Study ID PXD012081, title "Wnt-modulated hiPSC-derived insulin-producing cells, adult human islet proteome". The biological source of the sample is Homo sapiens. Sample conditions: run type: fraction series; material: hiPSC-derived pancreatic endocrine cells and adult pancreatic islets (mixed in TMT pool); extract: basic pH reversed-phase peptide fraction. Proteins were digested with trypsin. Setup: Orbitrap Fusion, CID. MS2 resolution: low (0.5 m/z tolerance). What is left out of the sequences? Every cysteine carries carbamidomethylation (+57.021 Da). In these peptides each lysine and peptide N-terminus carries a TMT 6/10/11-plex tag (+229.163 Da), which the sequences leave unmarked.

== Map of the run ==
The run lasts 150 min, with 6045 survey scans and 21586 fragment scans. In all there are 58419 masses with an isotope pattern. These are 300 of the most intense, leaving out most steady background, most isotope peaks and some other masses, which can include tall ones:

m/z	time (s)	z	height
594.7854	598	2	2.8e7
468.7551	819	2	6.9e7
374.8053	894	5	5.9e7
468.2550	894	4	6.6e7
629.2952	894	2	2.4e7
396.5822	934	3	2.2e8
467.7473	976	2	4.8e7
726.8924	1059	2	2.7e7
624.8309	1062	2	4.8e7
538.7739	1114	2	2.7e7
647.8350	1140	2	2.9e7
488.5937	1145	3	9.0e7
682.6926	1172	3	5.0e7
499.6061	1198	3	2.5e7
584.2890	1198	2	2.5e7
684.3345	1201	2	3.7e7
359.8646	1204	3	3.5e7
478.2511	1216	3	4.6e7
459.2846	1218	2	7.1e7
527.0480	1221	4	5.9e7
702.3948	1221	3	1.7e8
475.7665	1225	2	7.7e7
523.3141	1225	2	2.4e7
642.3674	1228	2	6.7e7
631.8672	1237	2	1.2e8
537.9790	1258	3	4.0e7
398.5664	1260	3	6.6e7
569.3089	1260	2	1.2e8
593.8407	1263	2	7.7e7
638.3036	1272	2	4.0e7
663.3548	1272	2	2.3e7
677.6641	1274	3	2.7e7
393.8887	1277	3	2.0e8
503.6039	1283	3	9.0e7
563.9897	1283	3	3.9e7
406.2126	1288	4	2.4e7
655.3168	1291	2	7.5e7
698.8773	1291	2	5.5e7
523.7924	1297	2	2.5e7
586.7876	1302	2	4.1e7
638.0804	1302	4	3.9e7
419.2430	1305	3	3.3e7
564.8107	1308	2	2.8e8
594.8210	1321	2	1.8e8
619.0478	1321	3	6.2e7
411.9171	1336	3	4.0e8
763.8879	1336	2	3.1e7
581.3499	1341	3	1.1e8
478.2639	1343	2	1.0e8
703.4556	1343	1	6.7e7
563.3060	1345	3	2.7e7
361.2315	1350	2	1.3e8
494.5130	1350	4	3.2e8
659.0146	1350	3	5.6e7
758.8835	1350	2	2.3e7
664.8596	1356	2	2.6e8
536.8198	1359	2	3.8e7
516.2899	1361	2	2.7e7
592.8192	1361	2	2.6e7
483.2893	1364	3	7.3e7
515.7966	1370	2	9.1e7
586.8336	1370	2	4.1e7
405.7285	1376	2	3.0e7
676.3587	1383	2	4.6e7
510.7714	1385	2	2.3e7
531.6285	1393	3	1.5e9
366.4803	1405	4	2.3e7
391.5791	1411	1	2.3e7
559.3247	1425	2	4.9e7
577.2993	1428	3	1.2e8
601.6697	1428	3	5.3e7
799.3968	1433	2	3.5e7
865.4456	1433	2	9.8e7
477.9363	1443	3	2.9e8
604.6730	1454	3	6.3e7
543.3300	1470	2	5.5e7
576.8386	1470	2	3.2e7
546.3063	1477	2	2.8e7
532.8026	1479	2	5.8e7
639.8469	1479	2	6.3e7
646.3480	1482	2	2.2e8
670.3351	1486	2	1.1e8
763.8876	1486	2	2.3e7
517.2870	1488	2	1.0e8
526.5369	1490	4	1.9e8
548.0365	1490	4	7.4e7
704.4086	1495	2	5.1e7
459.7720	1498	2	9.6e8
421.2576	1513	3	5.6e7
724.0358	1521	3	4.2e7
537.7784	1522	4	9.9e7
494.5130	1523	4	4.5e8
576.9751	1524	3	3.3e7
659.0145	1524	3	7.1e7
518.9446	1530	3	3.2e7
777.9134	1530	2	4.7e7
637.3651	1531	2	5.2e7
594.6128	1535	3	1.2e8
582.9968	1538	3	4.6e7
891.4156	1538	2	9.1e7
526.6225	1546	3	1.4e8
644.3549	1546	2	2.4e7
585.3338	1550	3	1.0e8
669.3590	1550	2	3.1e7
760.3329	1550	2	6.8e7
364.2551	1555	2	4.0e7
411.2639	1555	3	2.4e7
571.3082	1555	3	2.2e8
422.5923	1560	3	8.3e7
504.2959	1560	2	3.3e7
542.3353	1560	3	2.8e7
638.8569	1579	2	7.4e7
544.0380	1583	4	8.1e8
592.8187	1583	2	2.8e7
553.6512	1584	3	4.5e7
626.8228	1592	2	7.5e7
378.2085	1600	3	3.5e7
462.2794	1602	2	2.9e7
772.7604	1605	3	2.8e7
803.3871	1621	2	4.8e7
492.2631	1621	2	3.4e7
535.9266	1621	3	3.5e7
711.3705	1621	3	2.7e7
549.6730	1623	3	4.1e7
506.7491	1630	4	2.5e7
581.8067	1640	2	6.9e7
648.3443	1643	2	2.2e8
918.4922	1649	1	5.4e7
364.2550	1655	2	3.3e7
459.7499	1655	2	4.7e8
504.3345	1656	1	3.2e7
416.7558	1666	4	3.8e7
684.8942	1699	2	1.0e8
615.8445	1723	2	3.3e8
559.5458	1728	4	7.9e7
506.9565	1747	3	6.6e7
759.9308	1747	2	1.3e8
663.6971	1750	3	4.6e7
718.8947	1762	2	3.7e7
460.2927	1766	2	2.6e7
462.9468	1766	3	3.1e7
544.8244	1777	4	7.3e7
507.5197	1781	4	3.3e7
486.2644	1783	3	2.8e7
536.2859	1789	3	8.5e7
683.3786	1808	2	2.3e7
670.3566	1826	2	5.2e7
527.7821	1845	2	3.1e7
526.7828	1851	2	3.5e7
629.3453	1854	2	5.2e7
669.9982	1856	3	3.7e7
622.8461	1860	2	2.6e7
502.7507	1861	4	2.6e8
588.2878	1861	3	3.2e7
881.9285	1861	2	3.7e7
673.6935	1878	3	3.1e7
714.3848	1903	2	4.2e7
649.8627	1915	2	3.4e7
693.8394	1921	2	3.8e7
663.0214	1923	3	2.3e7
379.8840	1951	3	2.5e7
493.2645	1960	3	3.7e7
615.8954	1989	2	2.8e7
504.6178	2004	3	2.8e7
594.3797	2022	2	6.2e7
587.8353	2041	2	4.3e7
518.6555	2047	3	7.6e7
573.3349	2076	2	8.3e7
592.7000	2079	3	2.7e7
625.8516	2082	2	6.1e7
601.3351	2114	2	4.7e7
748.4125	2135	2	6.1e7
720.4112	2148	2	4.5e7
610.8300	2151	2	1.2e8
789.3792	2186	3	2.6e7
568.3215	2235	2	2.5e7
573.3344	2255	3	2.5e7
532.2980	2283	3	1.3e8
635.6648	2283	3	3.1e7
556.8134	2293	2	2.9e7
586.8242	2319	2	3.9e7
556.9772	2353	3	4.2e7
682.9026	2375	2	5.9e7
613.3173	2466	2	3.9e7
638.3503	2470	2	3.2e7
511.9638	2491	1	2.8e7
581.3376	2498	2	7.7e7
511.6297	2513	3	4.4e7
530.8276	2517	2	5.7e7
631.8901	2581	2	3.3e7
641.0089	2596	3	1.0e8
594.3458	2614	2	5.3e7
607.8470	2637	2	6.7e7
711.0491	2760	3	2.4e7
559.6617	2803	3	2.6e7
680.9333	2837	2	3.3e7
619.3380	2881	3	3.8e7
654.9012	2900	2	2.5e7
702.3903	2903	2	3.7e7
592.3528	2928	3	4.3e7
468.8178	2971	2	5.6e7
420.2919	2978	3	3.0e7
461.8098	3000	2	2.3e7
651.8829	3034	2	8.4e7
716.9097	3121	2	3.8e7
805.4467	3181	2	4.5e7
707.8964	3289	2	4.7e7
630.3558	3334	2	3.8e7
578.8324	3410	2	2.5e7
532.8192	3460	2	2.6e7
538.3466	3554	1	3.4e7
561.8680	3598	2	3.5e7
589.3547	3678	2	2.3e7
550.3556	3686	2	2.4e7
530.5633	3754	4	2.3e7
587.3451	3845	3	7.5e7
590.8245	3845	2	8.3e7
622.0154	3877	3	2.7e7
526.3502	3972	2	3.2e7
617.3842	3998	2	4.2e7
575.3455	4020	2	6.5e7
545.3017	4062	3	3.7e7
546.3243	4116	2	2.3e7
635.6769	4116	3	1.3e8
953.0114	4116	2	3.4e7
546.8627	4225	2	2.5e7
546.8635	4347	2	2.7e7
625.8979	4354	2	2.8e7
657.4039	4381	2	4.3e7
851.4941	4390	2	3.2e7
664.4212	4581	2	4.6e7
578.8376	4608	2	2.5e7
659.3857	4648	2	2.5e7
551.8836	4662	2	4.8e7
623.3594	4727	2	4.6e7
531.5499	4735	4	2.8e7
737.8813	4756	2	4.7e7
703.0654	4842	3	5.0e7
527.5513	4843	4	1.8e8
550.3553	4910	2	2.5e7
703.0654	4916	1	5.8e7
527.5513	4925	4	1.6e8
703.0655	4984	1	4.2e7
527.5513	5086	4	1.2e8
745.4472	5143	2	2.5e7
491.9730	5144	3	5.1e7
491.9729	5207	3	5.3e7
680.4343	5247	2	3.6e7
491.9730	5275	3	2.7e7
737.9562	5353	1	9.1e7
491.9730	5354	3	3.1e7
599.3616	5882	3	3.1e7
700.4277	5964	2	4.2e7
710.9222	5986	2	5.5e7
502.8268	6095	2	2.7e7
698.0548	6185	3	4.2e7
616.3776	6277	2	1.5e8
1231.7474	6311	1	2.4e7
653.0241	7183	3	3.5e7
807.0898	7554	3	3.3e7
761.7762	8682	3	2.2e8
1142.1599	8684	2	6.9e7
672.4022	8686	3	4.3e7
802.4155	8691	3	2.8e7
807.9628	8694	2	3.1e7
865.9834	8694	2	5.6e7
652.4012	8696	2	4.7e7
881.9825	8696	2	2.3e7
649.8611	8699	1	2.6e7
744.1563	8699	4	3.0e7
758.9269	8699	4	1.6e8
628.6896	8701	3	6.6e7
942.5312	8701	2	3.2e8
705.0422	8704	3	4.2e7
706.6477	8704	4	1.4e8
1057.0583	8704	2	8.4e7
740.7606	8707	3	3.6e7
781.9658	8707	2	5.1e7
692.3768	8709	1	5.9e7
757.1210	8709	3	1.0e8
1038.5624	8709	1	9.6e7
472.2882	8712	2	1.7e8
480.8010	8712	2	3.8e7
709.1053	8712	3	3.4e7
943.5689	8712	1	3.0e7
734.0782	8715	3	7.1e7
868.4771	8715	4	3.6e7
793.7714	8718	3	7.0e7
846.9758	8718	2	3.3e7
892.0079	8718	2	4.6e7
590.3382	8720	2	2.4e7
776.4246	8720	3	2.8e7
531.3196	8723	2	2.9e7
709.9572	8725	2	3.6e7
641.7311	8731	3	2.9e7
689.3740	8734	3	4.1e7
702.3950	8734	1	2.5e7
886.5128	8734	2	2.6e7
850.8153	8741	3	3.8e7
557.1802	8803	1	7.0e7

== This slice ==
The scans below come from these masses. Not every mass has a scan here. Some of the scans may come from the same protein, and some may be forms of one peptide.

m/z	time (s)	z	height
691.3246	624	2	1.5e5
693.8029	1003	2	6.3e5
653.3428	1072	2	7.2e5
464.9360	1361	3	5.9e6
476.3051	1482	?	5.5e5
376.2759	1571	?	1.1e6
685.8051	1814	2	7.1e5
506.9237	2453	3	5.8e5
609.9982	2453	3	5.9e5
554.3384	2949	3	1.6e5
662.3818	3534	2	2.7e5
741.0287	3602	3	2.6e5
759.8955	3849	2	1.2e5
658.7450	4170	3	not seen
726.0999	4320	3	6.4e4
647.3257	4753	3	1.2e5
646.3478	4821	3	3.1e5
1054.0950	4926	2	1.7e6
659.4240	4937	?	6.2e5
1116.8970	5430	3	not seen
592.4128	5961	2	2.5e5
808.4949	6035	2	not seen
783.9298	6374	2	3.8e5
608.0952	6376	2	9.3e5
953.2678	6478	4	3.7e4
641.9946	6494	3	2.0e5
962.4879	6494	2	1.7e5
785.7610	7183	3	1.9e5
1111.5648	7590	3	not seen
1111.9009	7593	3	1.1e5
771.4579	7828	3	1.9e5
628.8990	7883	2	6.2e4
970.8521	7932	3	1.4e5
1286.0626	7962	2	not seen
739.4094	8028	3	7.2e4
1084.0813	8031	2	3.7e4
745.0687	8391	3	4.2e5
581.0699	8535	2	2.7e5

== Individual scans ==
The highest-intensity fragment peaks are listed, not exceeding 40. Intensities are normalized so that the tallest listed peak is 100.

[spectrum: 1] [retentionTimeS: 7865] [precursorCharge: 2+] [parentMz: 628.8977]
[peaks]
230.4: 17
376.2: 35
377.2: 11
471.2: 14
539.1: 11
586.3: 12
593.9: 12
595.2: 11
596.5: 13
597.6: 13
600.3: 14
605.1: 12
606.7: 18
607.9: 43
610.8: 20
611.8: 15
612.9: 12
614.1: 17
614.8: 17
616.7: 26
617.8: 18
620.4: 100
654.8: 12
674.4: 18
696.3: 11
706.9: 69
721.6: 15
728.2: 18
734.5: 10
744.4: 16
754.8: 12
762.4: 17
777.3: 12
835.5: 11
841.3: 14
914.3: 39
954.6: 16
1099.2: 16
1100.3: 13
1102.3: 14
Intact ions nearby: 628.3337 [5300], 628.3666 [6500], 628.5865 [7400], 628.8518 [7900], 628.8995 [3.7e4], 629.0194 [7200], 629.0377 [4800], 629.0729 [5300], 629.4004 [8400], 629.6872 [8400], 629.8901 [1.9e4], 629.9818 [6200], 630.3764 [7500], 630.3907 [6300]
Peak labels:
y7 744.4
y9 +GL 914.3
b4 614.1
b5 +N 728.2
b6 +L 841.3
b7 +L 954.6
a4 586.3
Matches: {"IGLTNLLGAR": "99%"}

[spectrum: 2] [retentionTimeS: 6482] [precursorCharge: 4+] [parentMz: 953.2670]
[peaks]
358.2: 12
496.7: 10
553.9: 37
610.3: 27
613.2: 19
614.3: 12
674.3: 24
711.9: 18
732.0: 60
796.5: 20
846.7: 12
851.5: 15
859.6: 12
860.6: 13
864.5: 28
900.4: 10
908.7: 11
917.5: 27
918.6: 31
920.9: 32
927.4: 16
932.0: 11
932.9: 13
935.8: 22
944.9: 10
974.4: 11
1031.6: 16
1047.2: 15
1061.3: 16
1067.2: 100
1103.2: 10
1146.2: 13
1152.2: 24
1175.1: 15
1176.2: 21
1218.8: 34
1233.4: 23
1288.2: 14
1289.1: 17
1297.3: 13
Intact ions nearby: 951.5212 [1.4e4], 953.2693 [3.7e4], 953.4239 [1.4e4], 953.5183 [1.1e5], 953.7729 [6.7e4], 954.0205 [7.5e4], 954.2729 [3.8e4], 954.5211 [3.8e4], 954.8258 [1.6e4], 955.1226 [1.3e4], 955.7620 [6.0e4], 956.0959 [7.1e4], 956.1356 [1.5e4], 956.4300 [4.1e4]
Peak labels:
y4 358.2
y7 +PSA 613.2
y17^2 932.9
y20^2 +LDL 1103.2
y22^2 +GS 1175.1
b4^2 496.7
b6 +NI 1218.8
b6^2 610.3
b12^2 917.5
Matches: {"KIYQNIQDGSLDLNAAESGVQHKPSAPQGG": "90%"}

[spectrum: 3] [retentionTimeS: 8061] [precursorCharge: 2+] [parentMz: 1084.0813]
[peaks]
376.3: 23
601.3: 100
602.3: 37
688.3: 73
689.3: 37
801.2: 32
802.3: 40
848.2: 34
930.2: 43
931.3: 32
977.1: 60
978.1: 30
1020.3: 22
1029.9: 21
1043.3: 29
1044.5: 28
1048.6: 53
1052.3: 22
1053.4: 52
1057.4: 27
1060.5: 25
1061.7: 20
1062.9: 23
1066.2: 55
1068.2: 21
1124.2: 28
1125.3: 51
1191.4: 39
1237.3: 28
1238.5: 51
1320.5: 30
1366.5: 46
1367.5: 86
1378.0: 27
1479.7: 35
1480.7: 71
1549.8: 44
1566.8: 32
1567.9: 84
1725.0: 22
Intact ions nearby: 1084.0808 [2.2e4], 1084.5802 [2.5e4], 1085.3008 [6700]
Peak labels:
y1 +K 376.3
y3 +PQ 601.3
y4 +S 688.3
y5 +L 801.2
y6 +E 930.2
y7 +L 1043.3
y11 1549.8
b6 848.2
b7 +E 977.1
b8 +F 1124.2
b9 +L 1237.3
b10 +E 1366.5
b11 +L 1479.7
b12 +S 1566.8
y3+i 602.3
y4+i 689.3
y6+i 931.3
b7+i 978.1
Matches: {"DVSSTEEFLELSPQK": "99%"}

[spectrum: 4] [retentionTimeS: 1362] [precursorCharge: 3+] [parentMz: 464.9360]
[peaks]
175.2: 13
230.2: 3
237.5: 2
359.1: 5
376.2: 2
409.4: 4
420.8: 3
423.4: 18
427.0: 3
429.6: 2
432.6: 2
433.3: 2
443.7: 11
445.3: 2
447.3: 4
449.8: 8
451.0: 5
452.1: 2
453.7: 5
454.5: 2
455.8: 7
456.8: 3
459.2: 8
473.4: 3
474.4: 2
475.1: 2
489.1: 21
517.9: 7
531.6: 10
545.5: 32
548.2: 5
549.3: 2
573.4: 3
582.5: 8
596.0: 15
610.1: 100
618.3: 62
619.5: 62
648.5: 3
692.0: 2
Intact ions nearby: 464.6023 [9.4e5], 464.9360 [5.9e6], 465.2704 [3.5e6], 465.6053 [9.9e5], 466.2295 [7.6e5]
Peak labels:
y1 +R 175.2
y4 +MLE 548.2
y6^2 +KE 517.9
b1 +E 359.1
b3^2 +KE 423.4
b4^2 +M 489.1
b5^2 +L 545.5
b6^2 +E 610.1
y4+i 549.3
Matches: {"EKEMLER": "90%"}

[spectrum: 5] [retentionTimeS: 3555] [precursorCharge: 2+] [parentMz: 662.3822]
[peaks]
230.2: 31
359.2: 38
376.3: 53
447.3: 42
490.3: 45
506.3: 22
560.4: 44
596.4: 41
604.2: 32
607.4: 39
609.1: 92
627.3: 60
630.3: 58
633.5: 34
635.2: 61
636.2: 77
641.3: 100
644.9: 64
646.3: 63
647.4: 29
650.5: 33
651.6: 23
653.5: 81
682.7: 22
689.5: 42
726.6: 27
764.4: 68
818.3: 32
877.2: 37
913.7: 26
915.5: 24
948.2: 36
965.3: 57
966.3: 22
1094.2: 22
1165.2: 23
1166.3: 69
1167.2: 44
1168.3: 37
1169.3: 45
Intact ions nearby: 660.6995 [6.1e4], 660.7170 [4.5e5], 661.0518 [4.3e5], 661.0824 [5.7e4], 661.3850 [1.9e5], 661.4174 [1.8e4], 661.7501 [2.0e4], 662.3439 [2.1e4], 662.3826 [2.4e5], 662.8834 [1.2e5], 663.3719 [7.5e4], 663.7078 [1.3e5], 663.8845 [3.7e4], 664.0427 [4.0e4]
Peak labels:
y1 +K 376.3
y2 +A 447.3
y3 +L 560.4
y4 +E 689.5
y5 +E 818.3
y6 +F 965.3
b1 +E 359.2
b2 +F 506.3
b3 +E 635.2
b4 +E 764.4
b5 +L 877.2
a3 607.4
prec-18^2 653.5
y6+i 966.3
Matches: {"EFEELAK": "99%"}

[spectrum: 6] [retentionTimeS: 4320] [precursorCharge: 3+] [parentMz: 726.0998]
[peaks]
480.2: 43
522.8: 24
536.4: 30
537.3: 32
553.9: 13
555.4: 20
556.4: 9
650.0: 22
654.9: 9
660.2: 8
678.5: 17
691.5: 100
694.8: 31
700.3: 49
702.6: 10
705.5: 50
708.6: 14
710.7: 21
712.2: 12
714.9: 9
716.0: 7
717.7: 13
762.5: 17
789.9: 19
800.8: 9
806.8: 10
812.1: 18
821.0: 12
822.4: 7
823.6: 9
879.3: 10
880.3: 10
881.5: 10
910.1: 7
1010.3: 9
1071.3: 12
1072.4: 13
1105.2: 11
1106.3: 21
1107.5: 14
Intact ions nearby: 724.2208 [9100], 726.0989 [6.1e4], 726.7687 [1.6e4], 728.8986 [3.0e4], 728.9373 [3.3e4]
Peak labels:
y8 822.4
y9 +G 879.3
y11 +PE 1105.2
b7 1071.3
b7^2 536.4
b3-17 712.2
Matches: {"KAAATGLPEGPAVPVPSR": "90%"}

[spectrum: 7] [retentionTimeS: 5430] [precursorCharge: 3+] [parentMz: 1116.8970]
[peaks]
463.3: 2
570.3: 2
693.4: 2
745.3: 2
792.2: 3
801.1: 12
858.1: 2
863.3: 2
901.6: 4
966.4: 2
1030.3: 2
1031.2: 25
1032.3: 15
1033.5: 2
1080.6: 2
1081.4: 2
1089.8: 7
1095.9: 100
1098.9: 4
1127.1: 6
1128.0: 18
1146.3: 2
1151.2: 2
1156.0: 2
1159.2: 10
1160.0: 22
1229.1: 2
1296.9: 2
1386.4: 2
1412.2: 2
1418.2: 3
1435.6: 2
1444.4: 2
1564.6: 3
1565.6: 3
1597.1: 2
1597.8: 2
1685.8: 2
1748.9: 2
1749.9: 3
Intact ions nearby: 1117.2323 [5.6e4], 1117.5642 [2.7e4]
Peak labels:
y5 792.2
y6 +A 863.3
y8 +PA 1031.2
y9 +D 1146.3
y11^2 +PK 801.1
y12^2 +N 858.1
y13^2 +S 901.6
y15^2 +EE 1030.3
y17^2 +SY 1156.0
y18^2 +F 1229.1
b5 745.3
b10 1418.2
b16^2 1160.0
y8+i 1032.3
Matches: {"GEVTEM[Oxidation]FSYEESNPKDPAAVTESK": "99%"}

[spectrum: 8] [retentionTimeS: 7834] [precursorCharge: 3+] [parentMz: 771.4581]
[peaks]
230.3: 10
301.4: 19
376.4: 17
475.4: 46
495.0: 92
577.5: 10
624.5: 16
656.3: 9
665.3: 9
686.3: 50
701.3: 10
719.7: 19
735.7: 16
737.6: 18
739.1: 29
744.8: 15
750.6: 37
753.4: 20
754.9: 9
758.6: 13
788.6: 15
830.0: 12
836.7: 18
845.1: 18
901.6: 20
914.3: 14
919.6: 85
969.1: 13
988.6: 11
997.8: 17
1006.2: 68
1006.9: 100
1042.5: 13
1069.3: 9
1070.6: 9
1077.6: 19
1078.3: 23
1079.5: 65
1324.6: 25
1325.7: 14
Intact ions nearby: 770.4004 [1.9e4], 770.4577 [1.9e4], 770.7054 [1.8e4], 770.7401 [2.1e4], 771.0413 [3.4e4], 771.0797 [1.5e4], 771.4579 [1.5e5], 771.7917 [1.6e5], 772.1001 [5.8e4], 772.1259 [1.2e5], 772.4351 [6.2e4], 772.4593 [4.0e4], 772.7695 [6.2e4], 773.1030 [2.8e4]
Peak labels:
y1 +K 376.4
y2 +V 475.4
y6 988.6
y6^2 495.0
y11^2 739.1
y13^2 +LV 845.1
y14^2 +I 901.6
y16^2 +PI 1006.9
b1 +A 301.4
b4 +PII 624.5
b5 +L 737.6
b6 +V 836.7
b12^2 719.7
b15^2 +RED 919.6
b16^2 +V 969.1
y16-18^2 997.8
y12^2 or b13-18^2 788.6
Matches: {"APIILVGTQSDLREDVK": "99%"}

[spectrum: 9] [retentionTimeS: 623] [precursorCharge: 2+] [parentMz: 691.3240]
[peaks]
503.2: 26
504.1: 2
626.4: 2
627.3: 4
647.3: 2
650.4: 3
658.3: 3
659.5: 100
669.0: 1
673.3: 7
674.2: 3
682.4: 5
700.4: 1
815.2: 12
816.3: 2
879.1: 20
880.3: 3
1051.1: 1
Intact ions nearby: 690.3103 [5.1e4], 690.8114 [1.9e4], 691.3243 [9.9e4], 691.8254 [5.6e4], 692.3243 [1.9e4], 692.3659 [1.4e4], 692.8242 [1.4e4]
Peak labels:
y8 879.1
b3 +TGN[Deamidated] 503.2
prec-18^2 682.4
b3+i 504.1
y8+i 880.3
Matches: {"TGN[Deamidated]GPM[Oxidation]SVCGR": "20%", "TGN[Deamidated]GP[Oxidation]MSVCGR": "5%"}

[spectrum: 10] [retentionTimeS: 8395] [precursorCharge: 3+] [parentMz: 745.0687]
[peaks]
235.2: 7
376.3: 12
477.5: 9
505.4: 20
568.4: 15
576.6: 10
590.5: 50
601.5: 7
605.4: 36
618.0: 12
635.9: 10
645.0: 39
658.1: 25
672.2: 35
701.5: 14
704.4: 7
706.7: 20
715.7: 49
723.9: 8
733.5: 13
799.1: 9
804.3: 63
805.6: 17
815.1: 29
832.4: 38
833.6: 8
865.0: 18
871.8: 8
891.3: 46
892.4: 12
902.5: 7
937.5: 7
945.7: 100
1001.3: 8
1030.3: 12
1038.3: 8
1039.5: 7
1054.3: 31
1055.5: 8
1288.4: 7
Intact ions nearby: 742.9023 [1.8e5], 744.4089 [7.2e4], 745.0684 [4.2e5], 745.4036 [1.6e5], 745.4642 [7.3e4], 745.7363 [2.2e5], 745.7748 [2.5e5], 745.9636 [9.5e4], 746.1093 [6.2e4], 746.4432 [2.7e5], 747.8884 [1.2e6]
Peak labels:
y1 +K 376.3
y2 +E 505.4
y5 +PSD 804.3
y6 +S 891.3
y7 +Y 1054.3
y9 +PH 1288.4
y9^2 645.0
y10^2 +L 701.5
y12^2 +VQ 815.1
b3 +IFD 605.4
b4 +V 704.4
b5 +Q 832.4
b8^2 +LPH 590.5
b9^2 +Y 672.2
b10^2 +S 715.7
b13^2 +PSD 865.0
y9-18^2 635.9
b10-18^2 or b10-17^2 706.7
y14^2 or b6 945.7
y6+i 892.4
y7+i 1055.5
Matches: {"IFDVQLPHYSPSDEK": "99%"}

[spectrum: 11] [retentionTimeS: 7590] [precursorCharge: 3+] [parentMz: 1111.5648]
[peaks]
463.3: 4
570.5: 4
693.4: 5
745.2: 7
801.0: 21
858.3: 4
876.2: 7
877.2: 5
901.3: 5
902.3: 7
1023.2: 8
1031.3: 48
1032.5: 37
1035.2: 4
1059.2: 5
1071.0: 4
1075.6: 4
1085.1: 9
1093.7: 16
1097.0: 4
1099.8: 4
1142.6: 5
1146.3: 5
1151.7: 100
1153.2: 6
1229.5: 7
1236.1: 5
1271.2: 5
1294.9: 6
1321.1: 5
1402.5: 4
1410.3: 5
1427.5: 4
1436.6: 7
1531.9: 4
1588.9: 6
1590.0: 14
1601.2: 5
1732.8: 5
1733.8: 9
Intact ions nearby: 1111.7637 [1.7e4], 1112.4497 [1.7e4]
Against scan 7, this peptide measures about 16.00 Da lighter. The peaks in common include scan 7's b5, y8 and y13^2. Moved by the same mass, divided by the ion's charge: scan 7's b10 to 1402.5, b16^2 to 1151.7.
Peak labels:
y2 +SK 463.3
y4 +TE 693.4
y8 1031.3
y13^2 901.3
b5 745.2
b6 +M 876.2
b7 +F 1023.2
b10 +SYE 1402.5
b13 +ESN 1732.8
b15^2 +PK 1093.7
b16^2 +D 1151.7
b19^2 +PAA 1271.2
b15-18^2 1085.1
y11^2 or b12-18^2 801.0
b6+i 877.2
Matches: {"GEVTEMFSYEESNPKDPAAVTESK": "99%"}

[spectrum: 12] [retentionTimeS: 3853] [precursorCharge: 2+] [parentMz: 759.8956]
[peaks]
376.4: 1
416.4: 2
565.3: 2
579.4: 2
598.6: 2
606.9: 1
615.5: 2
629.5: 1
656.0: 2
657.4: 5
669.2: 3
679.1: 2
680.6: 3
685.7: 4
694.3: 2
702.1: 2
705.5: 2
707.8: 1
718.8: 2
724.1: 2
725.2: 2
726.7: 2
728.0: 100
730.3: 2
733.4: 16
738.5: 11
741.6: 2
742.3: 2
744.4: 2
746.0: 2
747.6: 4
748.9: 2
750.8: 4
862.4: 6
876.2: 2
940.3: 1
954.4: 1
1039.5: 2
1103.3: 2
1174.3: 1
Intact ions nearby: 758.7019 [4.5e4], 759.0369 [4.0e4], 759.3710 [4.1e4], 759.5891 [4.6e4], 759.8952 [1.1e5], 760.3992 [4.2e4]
Peak labels:
prec-18^2 750.8
Matches: {"WYSCM[Oxidation]LGK": "90%"}

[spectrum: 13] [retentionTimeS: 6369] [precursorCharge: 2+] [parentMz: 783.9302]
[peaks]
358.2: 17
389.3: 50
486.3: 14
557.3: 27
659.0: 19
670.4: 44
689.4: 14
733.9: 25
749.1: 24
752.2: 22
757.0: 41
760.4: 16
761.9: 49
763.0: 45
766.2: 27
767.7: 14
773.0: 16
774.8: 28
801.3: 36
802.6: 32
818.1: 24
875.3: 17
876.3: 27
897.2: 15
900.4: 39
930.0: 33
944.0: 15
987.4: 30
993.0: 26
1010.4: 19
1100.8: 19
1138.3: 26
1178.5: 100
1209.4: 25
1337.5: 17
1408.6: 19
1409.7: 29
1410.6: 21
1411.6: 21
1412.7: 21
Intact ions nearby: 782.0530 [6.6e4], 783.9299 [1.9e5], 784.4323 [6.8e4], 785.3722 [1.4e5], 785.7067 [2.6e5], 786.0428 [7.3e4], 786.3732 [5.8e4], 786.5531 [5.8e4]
Peak labels:
y3 +ITR 389.3
y6 +VYD 766.2
y7 +M 897.2
y8 +L 1010.4
y10 +GA 1138.3
y11 +A 1209.4
b2 +GA 358.2
b4 +AG 486.3
b5 +A 557.3
b6 +L 670.4
b7 +M 801.3
b8 +V 900.4
b10 +YD 1178.5
prec-18^2 774.8
Matches: {"GAAGALMVYDITR": "99%"}

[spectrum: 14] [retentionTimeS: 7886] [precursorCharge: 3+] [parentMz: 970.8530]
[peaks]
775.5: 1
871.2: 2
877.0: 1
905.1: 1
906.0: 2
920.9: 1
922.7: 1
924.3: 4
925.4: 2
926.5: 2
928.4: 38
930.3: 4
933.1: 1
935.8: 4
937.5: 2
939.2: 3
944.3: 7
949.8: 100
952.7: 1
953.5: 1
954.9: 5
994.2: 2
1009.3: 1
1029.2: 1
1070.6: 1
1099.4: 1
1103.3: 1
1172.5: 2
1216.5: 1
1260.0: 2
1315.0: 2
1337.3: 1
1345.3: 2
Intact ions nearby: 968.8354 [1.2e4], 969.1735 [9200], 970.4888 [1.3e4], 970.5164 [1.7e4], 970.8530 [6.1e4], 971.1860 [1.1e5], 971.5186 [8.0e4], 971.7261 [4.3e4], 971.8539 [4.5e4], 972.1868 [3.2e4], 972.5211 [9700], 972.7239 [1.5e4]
Peak labels:
y9 924.3
b15^2 994.2
b14-18^2 928.4
y9+i 925.4
Matches: {"VQQELSRPGM[Oxidation]LEM[Oxidation]LLPGQPEAVAR": "60%"}

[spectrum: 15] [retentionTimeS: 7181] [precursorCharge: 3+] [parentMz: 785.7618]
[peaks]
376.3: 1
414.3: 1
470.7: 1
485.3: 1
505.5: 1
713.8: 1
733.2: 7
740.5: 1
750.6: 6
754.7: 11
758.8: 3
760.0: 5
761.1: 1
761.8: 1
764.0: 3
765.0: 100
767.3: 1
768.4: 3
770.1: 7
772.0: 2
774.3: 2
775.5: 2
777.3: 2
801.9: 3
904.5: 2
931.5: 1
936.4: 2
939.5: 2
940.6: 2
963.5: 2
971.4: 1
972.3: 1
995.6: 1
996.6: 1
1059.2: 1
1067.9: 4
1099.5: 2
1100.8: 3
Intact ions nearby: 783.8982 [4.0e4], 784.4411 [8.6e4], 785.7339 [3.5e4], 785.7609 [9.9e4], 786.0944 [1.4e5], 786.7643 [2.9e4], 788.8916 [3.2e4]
Peak labels:
b8 939.5
b13^2 or b6 754.7
Matches: {"ALAGPDQGITEILM[Oxidation]NRPSAR": "90%"}

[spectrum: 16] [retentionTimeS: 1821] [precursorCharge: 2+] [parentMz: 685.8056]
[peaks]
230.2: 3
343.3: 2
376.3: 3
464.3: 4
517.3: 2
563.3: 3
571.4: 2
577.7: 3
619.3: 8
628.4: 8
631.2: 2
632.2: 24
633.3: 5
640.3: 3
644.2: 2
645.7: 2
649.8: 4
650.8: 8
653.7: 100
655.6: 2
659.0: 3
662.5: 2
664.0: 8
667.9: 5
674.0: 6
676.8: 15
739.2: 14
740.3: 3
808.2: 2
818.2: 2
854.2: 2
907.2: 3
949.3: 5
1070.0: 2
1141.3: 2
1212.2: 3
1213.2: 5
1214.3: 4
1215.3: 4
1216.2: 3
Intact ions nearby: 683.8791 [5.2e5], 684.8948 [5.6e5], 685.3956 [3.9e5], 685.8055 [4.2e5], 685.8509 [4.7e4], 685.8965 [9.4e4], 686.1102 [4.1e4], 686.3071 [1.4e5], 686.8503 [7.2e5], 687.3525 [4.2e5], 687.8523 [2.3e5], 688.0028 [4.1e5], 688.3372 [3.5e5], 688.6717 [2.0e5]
Peak labels:
y5 739.2
b3 +ASE 517.3
b4 +D 632.2
b5 +W 818.2
b6 +M 949.3
prec-18^2 676.8
b4+i 633.3
y5+i 740.3
Matches: {"ASEDWMCSR": "99%"}

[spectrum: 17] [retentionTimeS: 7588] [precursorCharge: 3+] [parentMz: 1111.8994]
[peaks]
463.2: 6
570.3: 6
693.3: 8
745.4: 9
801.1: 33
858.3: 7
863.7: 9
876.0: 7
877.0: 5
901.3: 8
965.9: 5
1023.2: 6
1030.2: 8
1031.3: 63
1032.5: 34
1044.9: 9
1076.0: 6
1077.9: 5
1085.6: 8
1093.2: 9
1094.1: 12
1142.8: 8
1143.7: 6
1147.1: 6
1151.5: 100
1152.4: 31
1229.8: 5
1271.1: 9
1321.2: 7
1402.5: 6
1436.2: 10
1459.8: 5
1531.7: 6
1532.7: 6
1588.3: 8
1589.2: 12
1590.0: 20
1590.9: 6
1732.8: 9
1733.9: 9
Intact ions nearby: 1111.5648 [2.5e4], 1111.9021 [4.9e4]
Peak labels:
y2 +SK 463.2
y4 +TE 693.3
y8 1031.3
y13^2 901.3
y14^2 +E 965.9
b5 745.4
b7 +MF 1023.2
b10 +SYE 1402.5
b11 +E 1531.7
b13 +SN 1732.8
b15^2 +PK 1094.1
b16^2 +D 1151.5
b19^2 +PAA 1271.1
b22^2 +VTE 1436.2
y11^2 or b12-18^2 801.1
y19^3 or y6 863.7
b11+i 1532.7
b13+i 1733.9
Matches: {"GEVTEMFSYEESNPKDPAAVTESK via the M+1 peak": "90%"}

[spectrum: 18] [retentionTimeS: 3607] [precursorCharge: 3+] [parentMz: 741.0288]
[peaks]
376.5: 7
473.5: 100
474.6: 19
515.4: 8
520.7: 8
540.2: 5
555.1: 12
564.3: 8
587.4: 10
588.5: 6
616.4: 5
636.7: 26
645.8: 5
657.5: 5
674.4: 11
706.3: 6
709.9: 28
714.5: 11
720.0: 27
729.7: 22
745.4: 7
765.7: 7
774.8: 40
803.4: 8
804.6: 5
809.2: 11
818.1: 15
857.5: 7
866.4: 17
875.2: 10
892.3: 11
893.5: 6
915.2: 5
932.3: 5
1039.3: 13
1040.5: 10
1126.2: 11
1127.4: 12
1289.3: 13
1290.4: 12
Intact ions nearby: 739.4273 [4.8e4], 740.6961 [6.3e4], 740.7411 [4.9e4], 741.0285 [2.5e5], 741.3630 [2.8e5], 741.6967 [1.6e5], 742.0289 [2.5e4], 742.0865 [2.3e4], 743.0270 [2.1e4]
Peak labels:
y2 +PK 473.5
y3 +N 587.4
y4 +S 674.4
y6 +EE 932.3
b3 +GEV 515.4
b4 +T 616.4
b5 +E 745.4
b6 +M[Oxidation] 892.3
b7 +F 1039.3
b8 +S 1126.2
b8^2 564.3
b9 +Y 1289.3
b10^2 +E 709.9
b11^2 +E 774.8
b12^2 +S 818.1
b13^2 +N 875.2
y10-18^2 729.7
y5 or y11^2 803.4
y2+i 474.6
b9+i 1290.4
Matches: {"GEVTEM[Oxidation]FSYEESNPK": "99%"}

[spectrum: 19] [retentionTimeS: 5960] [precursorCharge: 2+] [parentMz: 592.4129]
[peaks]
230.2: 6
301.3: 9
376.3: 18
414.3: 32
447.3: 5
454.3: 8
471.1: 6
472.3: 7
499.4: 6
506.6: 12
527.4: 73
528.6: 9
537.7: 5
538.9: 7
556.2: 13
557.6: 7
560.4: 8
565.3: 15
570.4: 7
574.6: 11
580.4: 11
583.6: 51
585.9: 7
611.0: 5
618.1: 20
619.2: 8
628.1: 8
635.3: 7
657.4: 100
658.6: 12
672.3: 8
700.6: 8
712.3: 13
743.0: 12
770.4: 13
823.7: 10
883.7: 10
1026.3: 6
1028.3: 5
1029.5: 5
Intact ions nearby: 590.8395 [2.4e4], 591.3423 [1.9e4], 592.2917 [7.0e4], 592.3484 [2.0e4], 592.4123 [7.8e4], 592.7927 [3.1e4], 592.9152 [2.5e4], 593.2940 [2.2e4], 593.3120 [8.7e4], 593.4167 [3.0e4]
Peak labels:
y1 +K 376.3
y2 +A 447.3
y3 +L 560.4
y4 +P 657.4
y5 +I 770.4
y6 +L 883.7
b1 +A 301.3
b2 +L 414.3
b3 +I 527.4
a3 499.4
prec-18^2 583.6
b3+i 528.6
y4+i 658.6
Matches: {"ALIPLAK": "45%", "ALIPIAK": "45%"}

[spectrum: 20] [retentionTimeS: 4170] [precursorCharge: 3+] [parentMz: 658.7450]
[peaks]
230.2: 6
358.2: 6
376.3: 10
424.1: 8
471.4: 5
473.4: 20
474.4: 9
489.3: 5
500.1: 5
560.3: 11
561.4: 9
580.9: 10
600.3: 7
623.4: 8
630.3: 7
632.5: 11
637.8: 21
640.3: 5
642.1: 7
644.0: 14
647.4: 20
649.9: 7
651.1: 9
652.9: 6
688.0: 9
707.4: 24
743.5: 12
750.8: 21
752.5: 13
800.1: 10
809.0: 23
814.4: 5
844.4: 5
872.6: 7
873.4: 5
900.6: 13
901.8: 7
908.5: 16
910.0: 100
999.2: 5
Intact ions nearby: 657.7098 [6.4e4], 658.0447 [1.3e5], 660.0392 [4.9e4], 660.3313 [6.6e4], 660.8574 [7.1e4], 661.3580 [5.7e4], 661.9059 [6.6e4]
Peak labels:
y1 +K 376.3
y2 +L 489.3
y3^2 +K 424.1
y6^2 +GQE 580.9
y7^2 +L 637.8
y8^2 +T 688.0
y9^2 +E 752.5
y10^2 +L 809.0
b3 +QLE 600.3
b5 +TL 814.4
b9^2 or y9-18^2 743.5
b10^2 or y10-18^2 800.1
prec-18^3 652.9
Matches: {"QLETLGQEKLK": "99%"}

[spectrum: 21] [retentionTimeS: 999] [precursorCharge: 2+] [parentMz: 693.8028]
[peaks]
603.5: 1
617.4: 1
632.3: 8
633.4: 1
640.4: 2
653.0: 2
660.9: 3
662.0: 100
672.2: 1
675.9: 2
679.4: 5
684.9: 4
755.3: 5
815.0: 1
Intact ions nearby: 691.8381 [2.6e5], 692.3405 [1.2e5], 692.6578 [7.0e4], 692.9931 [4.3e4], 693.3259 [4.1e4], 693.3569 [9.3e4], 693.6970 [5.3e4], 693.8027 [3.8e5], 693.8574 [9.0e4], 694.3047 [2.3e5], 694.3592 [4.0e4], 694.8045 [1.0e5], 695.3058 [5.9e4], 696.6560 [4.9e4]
Peak labels:
y5 755.3
b4 632.3
prec-18^2 684.9
b4+i 633.4
Matches: {"ASEDWM[Oxidation]CSR": "60%"}

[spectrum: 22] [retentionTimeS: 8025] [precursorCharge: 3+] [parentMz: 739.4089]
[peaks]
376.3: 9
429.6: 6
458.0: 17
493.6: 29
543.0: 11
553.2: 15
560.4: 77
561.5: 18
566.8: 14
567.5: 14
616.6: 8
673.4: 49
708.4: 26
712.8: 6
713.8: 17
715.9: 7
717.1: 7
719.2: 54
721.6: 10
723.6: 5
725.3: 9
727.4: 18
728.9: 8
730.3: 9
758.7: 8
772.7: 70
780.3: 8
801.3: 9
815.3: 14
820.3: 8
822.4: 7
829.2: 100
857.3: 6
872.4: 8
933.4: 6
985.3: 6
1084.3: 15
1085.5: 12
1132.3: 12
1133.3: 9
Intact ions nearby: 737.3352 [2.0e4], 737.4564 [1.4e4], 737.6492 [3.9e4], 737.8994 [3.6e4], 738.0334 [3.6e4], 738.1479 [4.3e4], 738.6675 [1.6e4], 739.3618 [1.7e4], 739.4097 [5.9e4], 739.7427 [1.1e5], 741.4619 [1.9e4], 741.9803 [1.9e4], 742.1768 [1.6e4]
Peak labels:
y1 +K 376.3
y3 +PS 560.4
y4 +L 673.4
y5 +Q 801.3
y6 +A 872.4
y8 +PD 1084.3
y8^2 543.0
y9^2 +F 616.6
y13^2 822.4
b5 857.3
b6^2 +G 458.0
b7 +A 985.3
b8^2 +F 566.8
b11^2 +PDA 708.4
b12^2 +Q 772.7
b13^2 +L 829.2
y3+i 561.5
Matches: {"LTEFHGAFPDAQLPSK": "99%"}

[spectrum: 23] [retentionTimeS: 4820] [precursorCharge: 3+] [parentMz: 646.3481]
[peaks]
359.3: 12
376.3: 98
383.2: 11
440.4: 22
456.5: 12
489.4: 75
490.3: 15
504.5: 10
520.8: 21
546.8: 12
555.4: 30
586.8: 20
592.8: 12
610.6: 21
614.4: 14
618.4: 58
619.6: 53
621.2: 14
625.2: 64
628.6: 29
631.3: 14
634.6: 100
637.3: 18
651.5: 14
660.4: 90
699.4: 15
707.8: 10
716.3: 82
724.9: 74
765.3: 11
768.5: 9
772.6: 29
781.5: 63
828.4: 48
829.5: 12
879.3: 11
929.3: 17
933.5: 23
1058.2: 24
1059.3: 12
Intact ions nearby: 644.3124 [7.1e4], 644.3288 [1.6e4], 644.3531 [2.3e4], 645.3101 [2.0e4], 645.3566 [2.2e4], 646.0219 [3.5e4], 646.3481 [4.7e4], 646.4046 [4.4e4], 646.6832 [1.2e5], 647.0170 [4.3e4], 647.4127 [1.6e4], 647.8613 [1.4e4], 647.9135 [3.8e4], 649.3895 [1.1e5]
Peak labels:
y1 +K 376.3
y2 +L 489.4
y3 +E 618.4
y4 +M[Oxidation] 765.3
y4^2 383.2
y5 +N 879.3
y5^2 440.4
y6^2 +E 504.5
y7^2 +T 555.4
b4 699.4
b5 +E 828.4
b8^2 +TEN 586.8
b9^2 +M[Oxidation] 660.4
b10^2 +E 724.9
b11^2 +L 781.5
y1-17 359.3
b6-18^2 456.5
b7-18^2 520.8
b9-18^2 651.5
b11-18^2 772.6
y2+i 490.3
b5+i 829.5
Matches: {"IQDLETENM[Oxidation]ELK": "99%"}

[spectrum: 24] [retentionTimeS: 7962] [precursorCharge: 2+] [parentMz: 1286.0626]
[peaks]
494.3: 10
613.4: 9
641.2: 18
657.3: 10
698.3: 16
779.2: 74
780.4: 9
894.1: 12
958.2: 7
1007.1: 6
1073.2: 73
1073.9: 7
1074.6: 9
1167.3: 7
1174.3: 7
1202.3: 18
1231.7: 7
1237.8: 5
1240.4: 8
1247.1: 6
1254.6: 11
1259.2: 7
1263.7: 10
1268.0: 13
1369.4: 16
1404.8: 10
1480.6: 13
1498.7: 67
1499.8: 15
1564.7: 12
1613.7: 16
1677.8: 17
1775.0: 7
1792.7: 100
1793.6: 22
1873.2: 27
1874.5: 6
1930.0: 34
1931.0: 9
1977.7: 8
Peak labels:
y6 779.2
y7 +D 894.1
y8 +I 1007.1
y9 +C 1167.3
y11 +TT 1369.4
y12 +E 1498.7
y13 +D 1613.7
b2 +TY 494.3
b3 +F 641.2
b4 +G 698.3
b6 +PY 958.2
b7 +D 1073.2
b8 +E 1202.3
b10 +TT 1404.8
b11 +C 1564.7
b12 +I 1677.8
b13 +D 1792.7
y12-18 1480.6
a3 613.4
a8 1174.3
y12+i 1499.8
b13+i 1793.6
Matches: {"TYFGPYDETTCIDWTDDSR": "99%"}

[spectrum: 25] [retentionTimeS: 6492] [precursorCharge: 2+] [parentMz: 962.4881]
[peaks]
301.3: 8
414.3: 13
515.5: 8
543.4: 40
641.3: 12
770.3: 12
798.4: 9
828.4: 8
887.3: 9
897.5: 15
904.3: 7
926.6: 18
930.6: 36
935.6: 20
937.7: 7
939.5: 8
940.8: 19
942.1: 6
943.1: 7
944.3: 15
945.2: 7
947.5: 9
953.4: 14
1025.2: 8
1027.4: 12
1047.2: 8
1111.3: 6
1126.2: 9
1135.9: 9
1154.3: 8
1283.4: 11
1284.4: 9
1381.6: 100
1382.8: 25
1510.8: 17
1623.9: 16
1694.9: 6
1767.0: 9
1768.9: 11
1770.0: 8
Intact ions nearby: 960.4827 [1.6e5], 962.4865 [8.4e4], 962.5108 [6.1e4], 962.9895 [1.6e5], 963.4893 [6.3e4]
Peak labels:
y5 641.3
y6 +E 770.3
y8 +QE 1027.4
y9 +V 1126.2
y12 +PSA 1381.6
y13 +E 1510.8
y14 +L 1623.9
b1 +A 301.3
b2 +L 414.3
b3 +E 543.4
b6 +PSA 798.4
b7 +V 897.5
b10 +QEE 1283.4
a3 515.5
prec-18^2 953.4
y12+i 1382.8
Matches: {"ALEPSAVQEEFMTSR": "99%"}

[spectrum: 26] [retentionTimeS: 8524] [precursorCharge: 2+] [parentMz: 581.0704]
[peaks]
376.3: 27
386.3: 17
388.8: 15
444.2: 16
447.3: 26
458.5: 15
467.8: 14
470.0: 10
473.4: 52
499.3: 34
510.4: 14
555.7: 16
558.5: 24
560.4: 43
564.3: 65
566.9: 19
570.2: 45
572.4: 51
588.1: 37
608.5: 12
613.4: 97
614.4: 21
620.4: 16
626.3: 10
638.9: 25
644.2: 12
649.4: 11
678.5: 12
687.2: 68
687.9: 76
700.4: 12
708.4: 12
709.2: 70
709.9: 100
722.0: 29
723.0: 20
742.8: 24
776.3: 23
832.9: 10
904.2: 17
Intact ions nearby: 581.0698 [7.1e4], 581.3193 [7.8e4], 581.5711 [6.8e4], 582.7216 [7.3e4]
Peak labels: no assignments
Matches: unassigned

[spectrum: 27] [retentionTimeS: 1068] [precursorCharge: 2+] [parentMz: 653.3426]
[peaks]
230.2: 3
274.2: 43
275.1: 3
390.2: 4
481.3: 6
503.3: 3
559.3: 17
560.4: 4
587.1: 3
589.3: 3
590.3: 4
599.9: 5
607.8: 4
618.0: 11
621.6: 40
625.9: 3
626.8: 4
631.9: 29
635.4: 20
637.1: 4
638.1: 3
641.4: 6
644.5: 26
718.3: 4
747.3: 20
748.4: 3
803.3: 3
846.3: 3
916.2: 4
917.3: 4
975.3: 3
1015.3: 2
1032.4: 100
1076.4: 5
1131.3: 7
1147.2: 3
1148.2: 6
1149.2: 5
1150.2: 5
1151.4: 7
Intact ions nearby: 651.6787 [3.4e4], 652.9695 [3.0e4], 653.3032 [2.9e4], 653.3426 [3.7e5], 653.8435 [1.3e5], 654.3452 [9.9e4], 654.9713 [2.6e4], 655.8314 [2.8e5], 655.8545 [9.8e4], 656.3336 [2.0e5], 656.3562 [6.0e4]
Peak labels:
y2 +VR 274.2
y7 803.3
b1 +C 390.2
b2 +L 503.3
b3 +S 590.3
b4 +Q 718.3
b5 +Q 846.3
b7 +AD 1032.4
b8 +V 1131.3
b7-17 1015.3
prec-18^2 644.5
Matches: {"CLSQQADVR": "99%"}

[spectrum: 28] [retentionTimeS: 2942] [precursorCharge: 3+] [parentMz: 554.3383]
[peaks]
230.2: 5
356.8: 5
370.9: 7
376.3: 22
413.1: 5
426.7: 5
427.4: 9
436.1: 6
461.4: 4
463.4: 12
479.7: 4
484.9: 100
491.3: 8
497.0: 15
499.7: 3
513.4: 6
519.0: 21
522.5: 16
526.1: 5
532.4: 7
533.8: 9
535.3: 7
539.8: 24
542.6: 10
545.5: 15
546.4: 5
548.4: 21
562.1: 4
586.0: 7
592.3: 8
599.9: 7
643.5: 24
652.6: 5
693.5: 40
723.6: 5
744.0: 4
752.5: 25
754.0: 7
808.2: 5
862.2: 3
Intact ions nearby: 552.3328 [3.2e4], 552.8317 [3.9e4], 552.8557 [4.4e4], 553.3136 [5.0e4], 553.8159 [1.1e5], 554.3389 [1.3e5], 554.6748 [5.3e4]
Peak labels:
y1 +K 376.3
y2 +D 491.3
y3 +T 592.3
y4 +T 693.5
y6^2 +LD 461.4
b4^2 370.9
b5^2 +L 427.4
b6^2 +D 484.9
b7^2 +T 535.3
b8^2 +T 586.0
b9^2 +D 643.5
b4-17 723.6
prec-18^3 548.4
Matches: {"RQLLLDTTDK": "99%"}

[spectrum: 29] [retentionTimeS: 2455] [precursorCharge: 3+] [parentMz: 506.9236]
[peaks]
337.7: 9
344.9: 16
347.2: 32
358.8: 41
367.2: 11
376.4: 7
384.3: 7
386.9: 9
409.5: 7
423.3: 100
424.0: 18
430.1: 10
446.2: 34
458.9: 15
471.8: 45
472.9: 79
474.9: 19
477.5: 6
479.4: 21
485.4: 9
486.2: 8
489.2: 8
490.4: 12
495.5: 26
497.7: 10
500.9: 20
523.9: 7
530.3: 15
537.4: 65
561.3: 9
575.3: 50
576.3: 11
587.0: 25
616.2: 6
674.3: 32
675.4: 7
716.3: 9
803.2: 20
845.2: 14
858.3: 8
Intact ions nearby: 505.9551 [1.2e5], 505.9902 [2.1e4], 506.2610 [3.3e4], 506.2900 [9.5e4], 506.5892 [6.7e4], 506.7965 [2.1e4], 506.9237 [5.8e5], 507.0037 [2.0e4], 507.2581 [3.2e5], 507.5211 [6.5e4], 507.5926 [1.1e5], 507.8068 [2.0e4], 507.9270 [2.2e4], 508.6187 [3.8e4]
Peak labels:
y3 +GDR 347.2
y4 +V 446.2
y5 +E 575.3
y6 +V 674.3
y6^2 337.7
y8^2 +WE 495.5
b1 +H 367.2
b2 +Y 530.3
b3 +W 716.3
b3^2 358.8
b4^2 +E 423.3
b5^2 +V 472.9
b6^2 +E 537.4
b7^2 +V 587.0
prec-18^3 500.9
y5+i 576.3
y6+i 675.4
Matches: {"HYWEVEVGDR": "99%"}

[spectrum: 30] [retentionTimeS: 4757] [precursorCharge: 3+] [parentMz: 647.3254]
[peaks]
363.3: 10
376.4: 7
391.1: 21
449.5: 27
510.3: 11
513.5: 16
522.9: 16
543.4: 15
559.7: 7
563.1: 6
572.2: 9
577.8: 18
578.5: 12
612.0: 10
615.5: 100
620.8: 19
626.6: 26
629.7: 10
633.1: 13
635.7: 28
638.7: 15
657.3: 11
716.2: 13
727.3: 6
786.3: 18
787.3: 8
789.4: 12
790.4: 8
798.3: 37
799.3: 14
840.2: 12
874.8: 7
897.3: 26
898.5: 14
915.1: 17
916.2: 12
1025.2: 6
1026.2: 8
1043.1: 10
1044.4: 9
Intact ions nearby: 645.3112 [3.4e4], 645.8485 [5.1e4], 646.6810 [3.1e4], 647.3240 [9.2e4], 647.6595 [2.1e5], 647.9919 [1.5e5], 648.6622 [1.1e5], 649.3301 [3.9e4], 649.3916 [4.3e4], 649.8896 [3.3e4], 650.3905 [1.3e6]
Relative to scan 25, this peptide measures about 15.99 Da heavier. The peaks in common include that scan's b3 and b6. Shifted by that mass: that scan's y5 to 657.3, y6 to 786.3.
Peak labels:
y3 +TSR 363.3
y4 +M[Oxidation] 510.3
y5 +F 657.3
y6 +E 786.3
y9^2 +VQE 572.2
b3 +ALE 543.4
b5 +PS 727.3
b6 +A 798.3
b9^2 +VQE 577.8
b11^2 +EF 716.2
b12^2 +M[Oxidation] 789.4
b13^2 +T 840.2
b8^2 or y8-18^2 513.5
b7 or y7-18 897.3
y6+i 787.3
b6+i 799.3
Matches: {"ALEPSAVQEEFM[Oxidation]TSR": "99%"}

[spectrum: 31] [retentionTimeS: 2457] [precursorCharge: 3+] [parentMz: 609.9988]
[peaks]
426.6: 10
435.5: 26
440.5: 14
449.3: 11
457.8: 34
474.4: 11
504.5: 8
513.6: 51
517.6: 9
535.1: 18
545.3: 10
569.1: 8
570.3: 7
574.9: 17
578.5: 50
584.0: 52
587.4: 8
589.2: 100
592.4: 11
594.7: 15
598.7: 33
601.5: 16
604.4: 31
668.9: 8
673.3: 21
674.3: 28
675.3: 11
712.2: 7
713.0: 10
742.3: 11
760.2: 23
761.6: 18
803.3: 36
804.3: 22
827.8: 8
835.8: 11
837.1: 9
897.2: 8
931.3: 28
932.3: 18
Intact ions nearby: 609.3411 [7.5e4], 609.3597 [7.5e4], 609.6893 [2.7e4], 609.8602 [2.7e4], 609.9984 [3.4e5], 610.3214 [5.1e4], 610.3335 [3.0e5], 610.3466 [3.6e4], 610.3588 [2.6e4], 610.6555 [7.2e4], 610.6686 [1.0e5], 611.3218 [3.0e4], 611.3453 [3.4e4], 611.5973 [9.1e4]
Peak labels:
y5 587.4
y6 +S 674.3
y7 +E 803.3
y8 +Q 931.3
y9^2 +H 535.1
y10^2 +S 578.5
b3 +DSI 545.3
b4 +Q 673.3
b5 +S 760.2
b6 +H 897.2
b6^2 449.3
b7^2 +Q 513.6
b13^2 827.8
b10-18^2 668.9
b11-18^2 712.2
y13^2 or b5-18 742.3
y6+i 675.3
y7+i 804.3
y8+i 932.3
Matches: {"DSIQSHQESLSVLR": "99%"}

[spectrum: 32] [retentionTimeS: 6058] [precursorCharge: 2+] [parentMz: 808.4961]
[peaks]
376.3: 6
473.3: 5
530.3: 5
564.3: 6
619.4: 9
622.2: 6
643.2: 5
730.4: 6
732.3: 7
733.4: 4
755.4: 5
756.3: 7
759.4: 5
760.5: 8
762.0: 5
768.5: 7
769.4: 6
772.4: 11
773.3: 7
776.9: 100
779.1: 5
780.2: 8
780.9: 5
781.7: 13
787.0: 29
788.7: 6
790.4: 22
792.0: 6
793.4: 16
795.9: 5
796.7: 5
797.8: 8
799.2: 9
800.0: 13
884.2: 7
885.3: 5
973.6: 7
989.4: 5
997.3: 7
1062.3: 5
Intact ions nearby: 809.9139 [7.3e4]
Peak labels:
y1 +K 376.3
y4 +SVG 619.4
y5 +I 732.3
y7 +LQ 973.6
b3 +NGE 530.3
b4 +I 643.2
b5 +L 756.3
b6 +Q 884.2
b7 +I 997.3
prec-18^2 799.2
Matches: {"NGEILQISVGK": "99%"}

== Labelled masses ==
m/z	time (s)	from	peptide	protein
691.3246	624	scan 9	TGN[Deamidated]GPM[Oxidation]SVCGR (only a guess)	STAU1, if the peptide is right
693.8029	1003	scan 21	ASEDWM[Oxidation]CSR (uncertain)	KDM4A, if the peptide is right
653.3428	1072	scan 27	CLSQQADVR	FANCI
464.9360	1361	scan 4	EKEMLER	BAZ1B
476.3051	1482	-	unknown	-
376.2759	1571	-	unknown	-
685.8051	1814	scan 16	ASEDWMCSR	KDM4A
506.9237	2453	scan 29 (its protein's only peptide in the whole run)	HYWEVEVGDR	TRIM68 (or a close relative) (rests on one peptide)
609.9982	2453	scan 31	DSIQSHQESLSVLR	FANCI
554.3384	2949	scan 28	RQLLLDTTDK	SPTBN2
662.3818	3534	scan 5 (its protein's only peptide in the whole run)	EFEELAK	GPRASP2 (rests on one peptide)
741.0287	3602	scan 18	GEVTEM[Oxidation]FSYEESNPK	HM13
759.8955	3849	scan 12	WYSCM[Oxidation]LGK	METTL16
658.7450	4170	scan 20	QLETLGQEKLK	KRT8 (or a close relative)
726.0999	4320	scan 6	KAAATGLPEGPAVPVPSR	SLC39A11
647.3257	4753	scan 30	ALEPSAVQEEFM[Oxidation]TSR	POLG
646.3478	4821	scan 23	IQDLETENM[Oxidation]ELK	GULP1
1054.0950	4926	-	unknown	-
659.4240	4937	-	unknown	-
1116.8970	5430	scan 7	GEVTEM[Oxidation]FSYEESNPKDPAAVTESK	HM13
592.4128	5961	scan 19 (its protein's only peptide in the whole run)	ALIPLAK (I or L uncertain)	MAP7D3 (or a close relative) (rests on one peptide)
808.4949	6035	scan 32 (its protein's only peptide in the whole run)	NGEILQISVGK	TMX4 (rests on one peptide)
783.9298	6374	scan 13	GAAGALMVYDITR	RAB14
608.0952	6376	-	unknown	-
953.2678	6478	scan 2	KIYQNIQDGSLDLNAAESGVQHKPSAPQGG	RAB14
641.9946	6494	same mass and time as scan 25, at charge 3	ALEPSAVQEEFMTSR	POLG
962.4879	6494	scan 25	ALEPSAVQEEFMTSR	POLG
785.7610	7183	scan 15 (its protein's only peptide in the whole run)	ALAGPDQGITEILM[Oxidation]NRPSAR	ECHDC2 (or a close relative) (rests on one peptide)
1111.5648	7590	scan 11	GEVTEMFSYEESNPKDPAAVTESK	HM13
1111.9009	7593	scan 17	GEVTEMFSYEESNPKDPAAVTESK via the M+1 peak	HM13
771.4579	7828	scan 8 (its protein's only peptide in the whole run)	APIILVGTQSDLREDVK	RHOU (rests on one peptide)
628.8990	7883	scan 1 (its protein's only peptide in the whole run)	IGLTNLLGAR	FASTKD3 (rests on one peptide)
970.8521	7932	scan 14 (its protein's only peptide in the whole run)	VQQELSRPGM[Oxidation]LEM[Oxidation]LLPGQPEAVAR (uncertain)	GSS, if the peptide is right (rests on one peptide)
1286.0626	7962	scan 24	TYFGPYDETTCIDWTDDSR	PWP2
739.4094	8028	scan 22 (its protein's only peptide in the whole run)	LTEFHGAFPDAQLPSK	SNX14 (rests on one peptide)
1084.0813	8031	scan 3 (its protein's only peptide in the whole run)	DVSSTEEFLELSPQK	GAN (rests on one peptide)
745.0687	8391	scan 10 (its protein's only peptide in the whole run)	IFDVQLPHYSPSDEK	PTGIS (rests on one peptide)
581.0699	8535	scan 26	unknown	-

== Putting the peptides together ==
- Scans 2 and 13: 2 peptides of Ras-related protein Rab-14 (RAB14, P61106). These scans cover residues 83-95 and 171-200 of its 215 residues.
- Scans 7, 11, 17 and 18: 2 peptides of Signal peptide peptidase (HM13, Q8TCT9). These scans cover residues 338-361 of its 377 residues.
- Scans 27 and 31: 2 peptides of Fanconi anemia group I protein (FANCI, Q9NVI1). These scans cover residues 594-602 and 820-833 of its 1328 residues.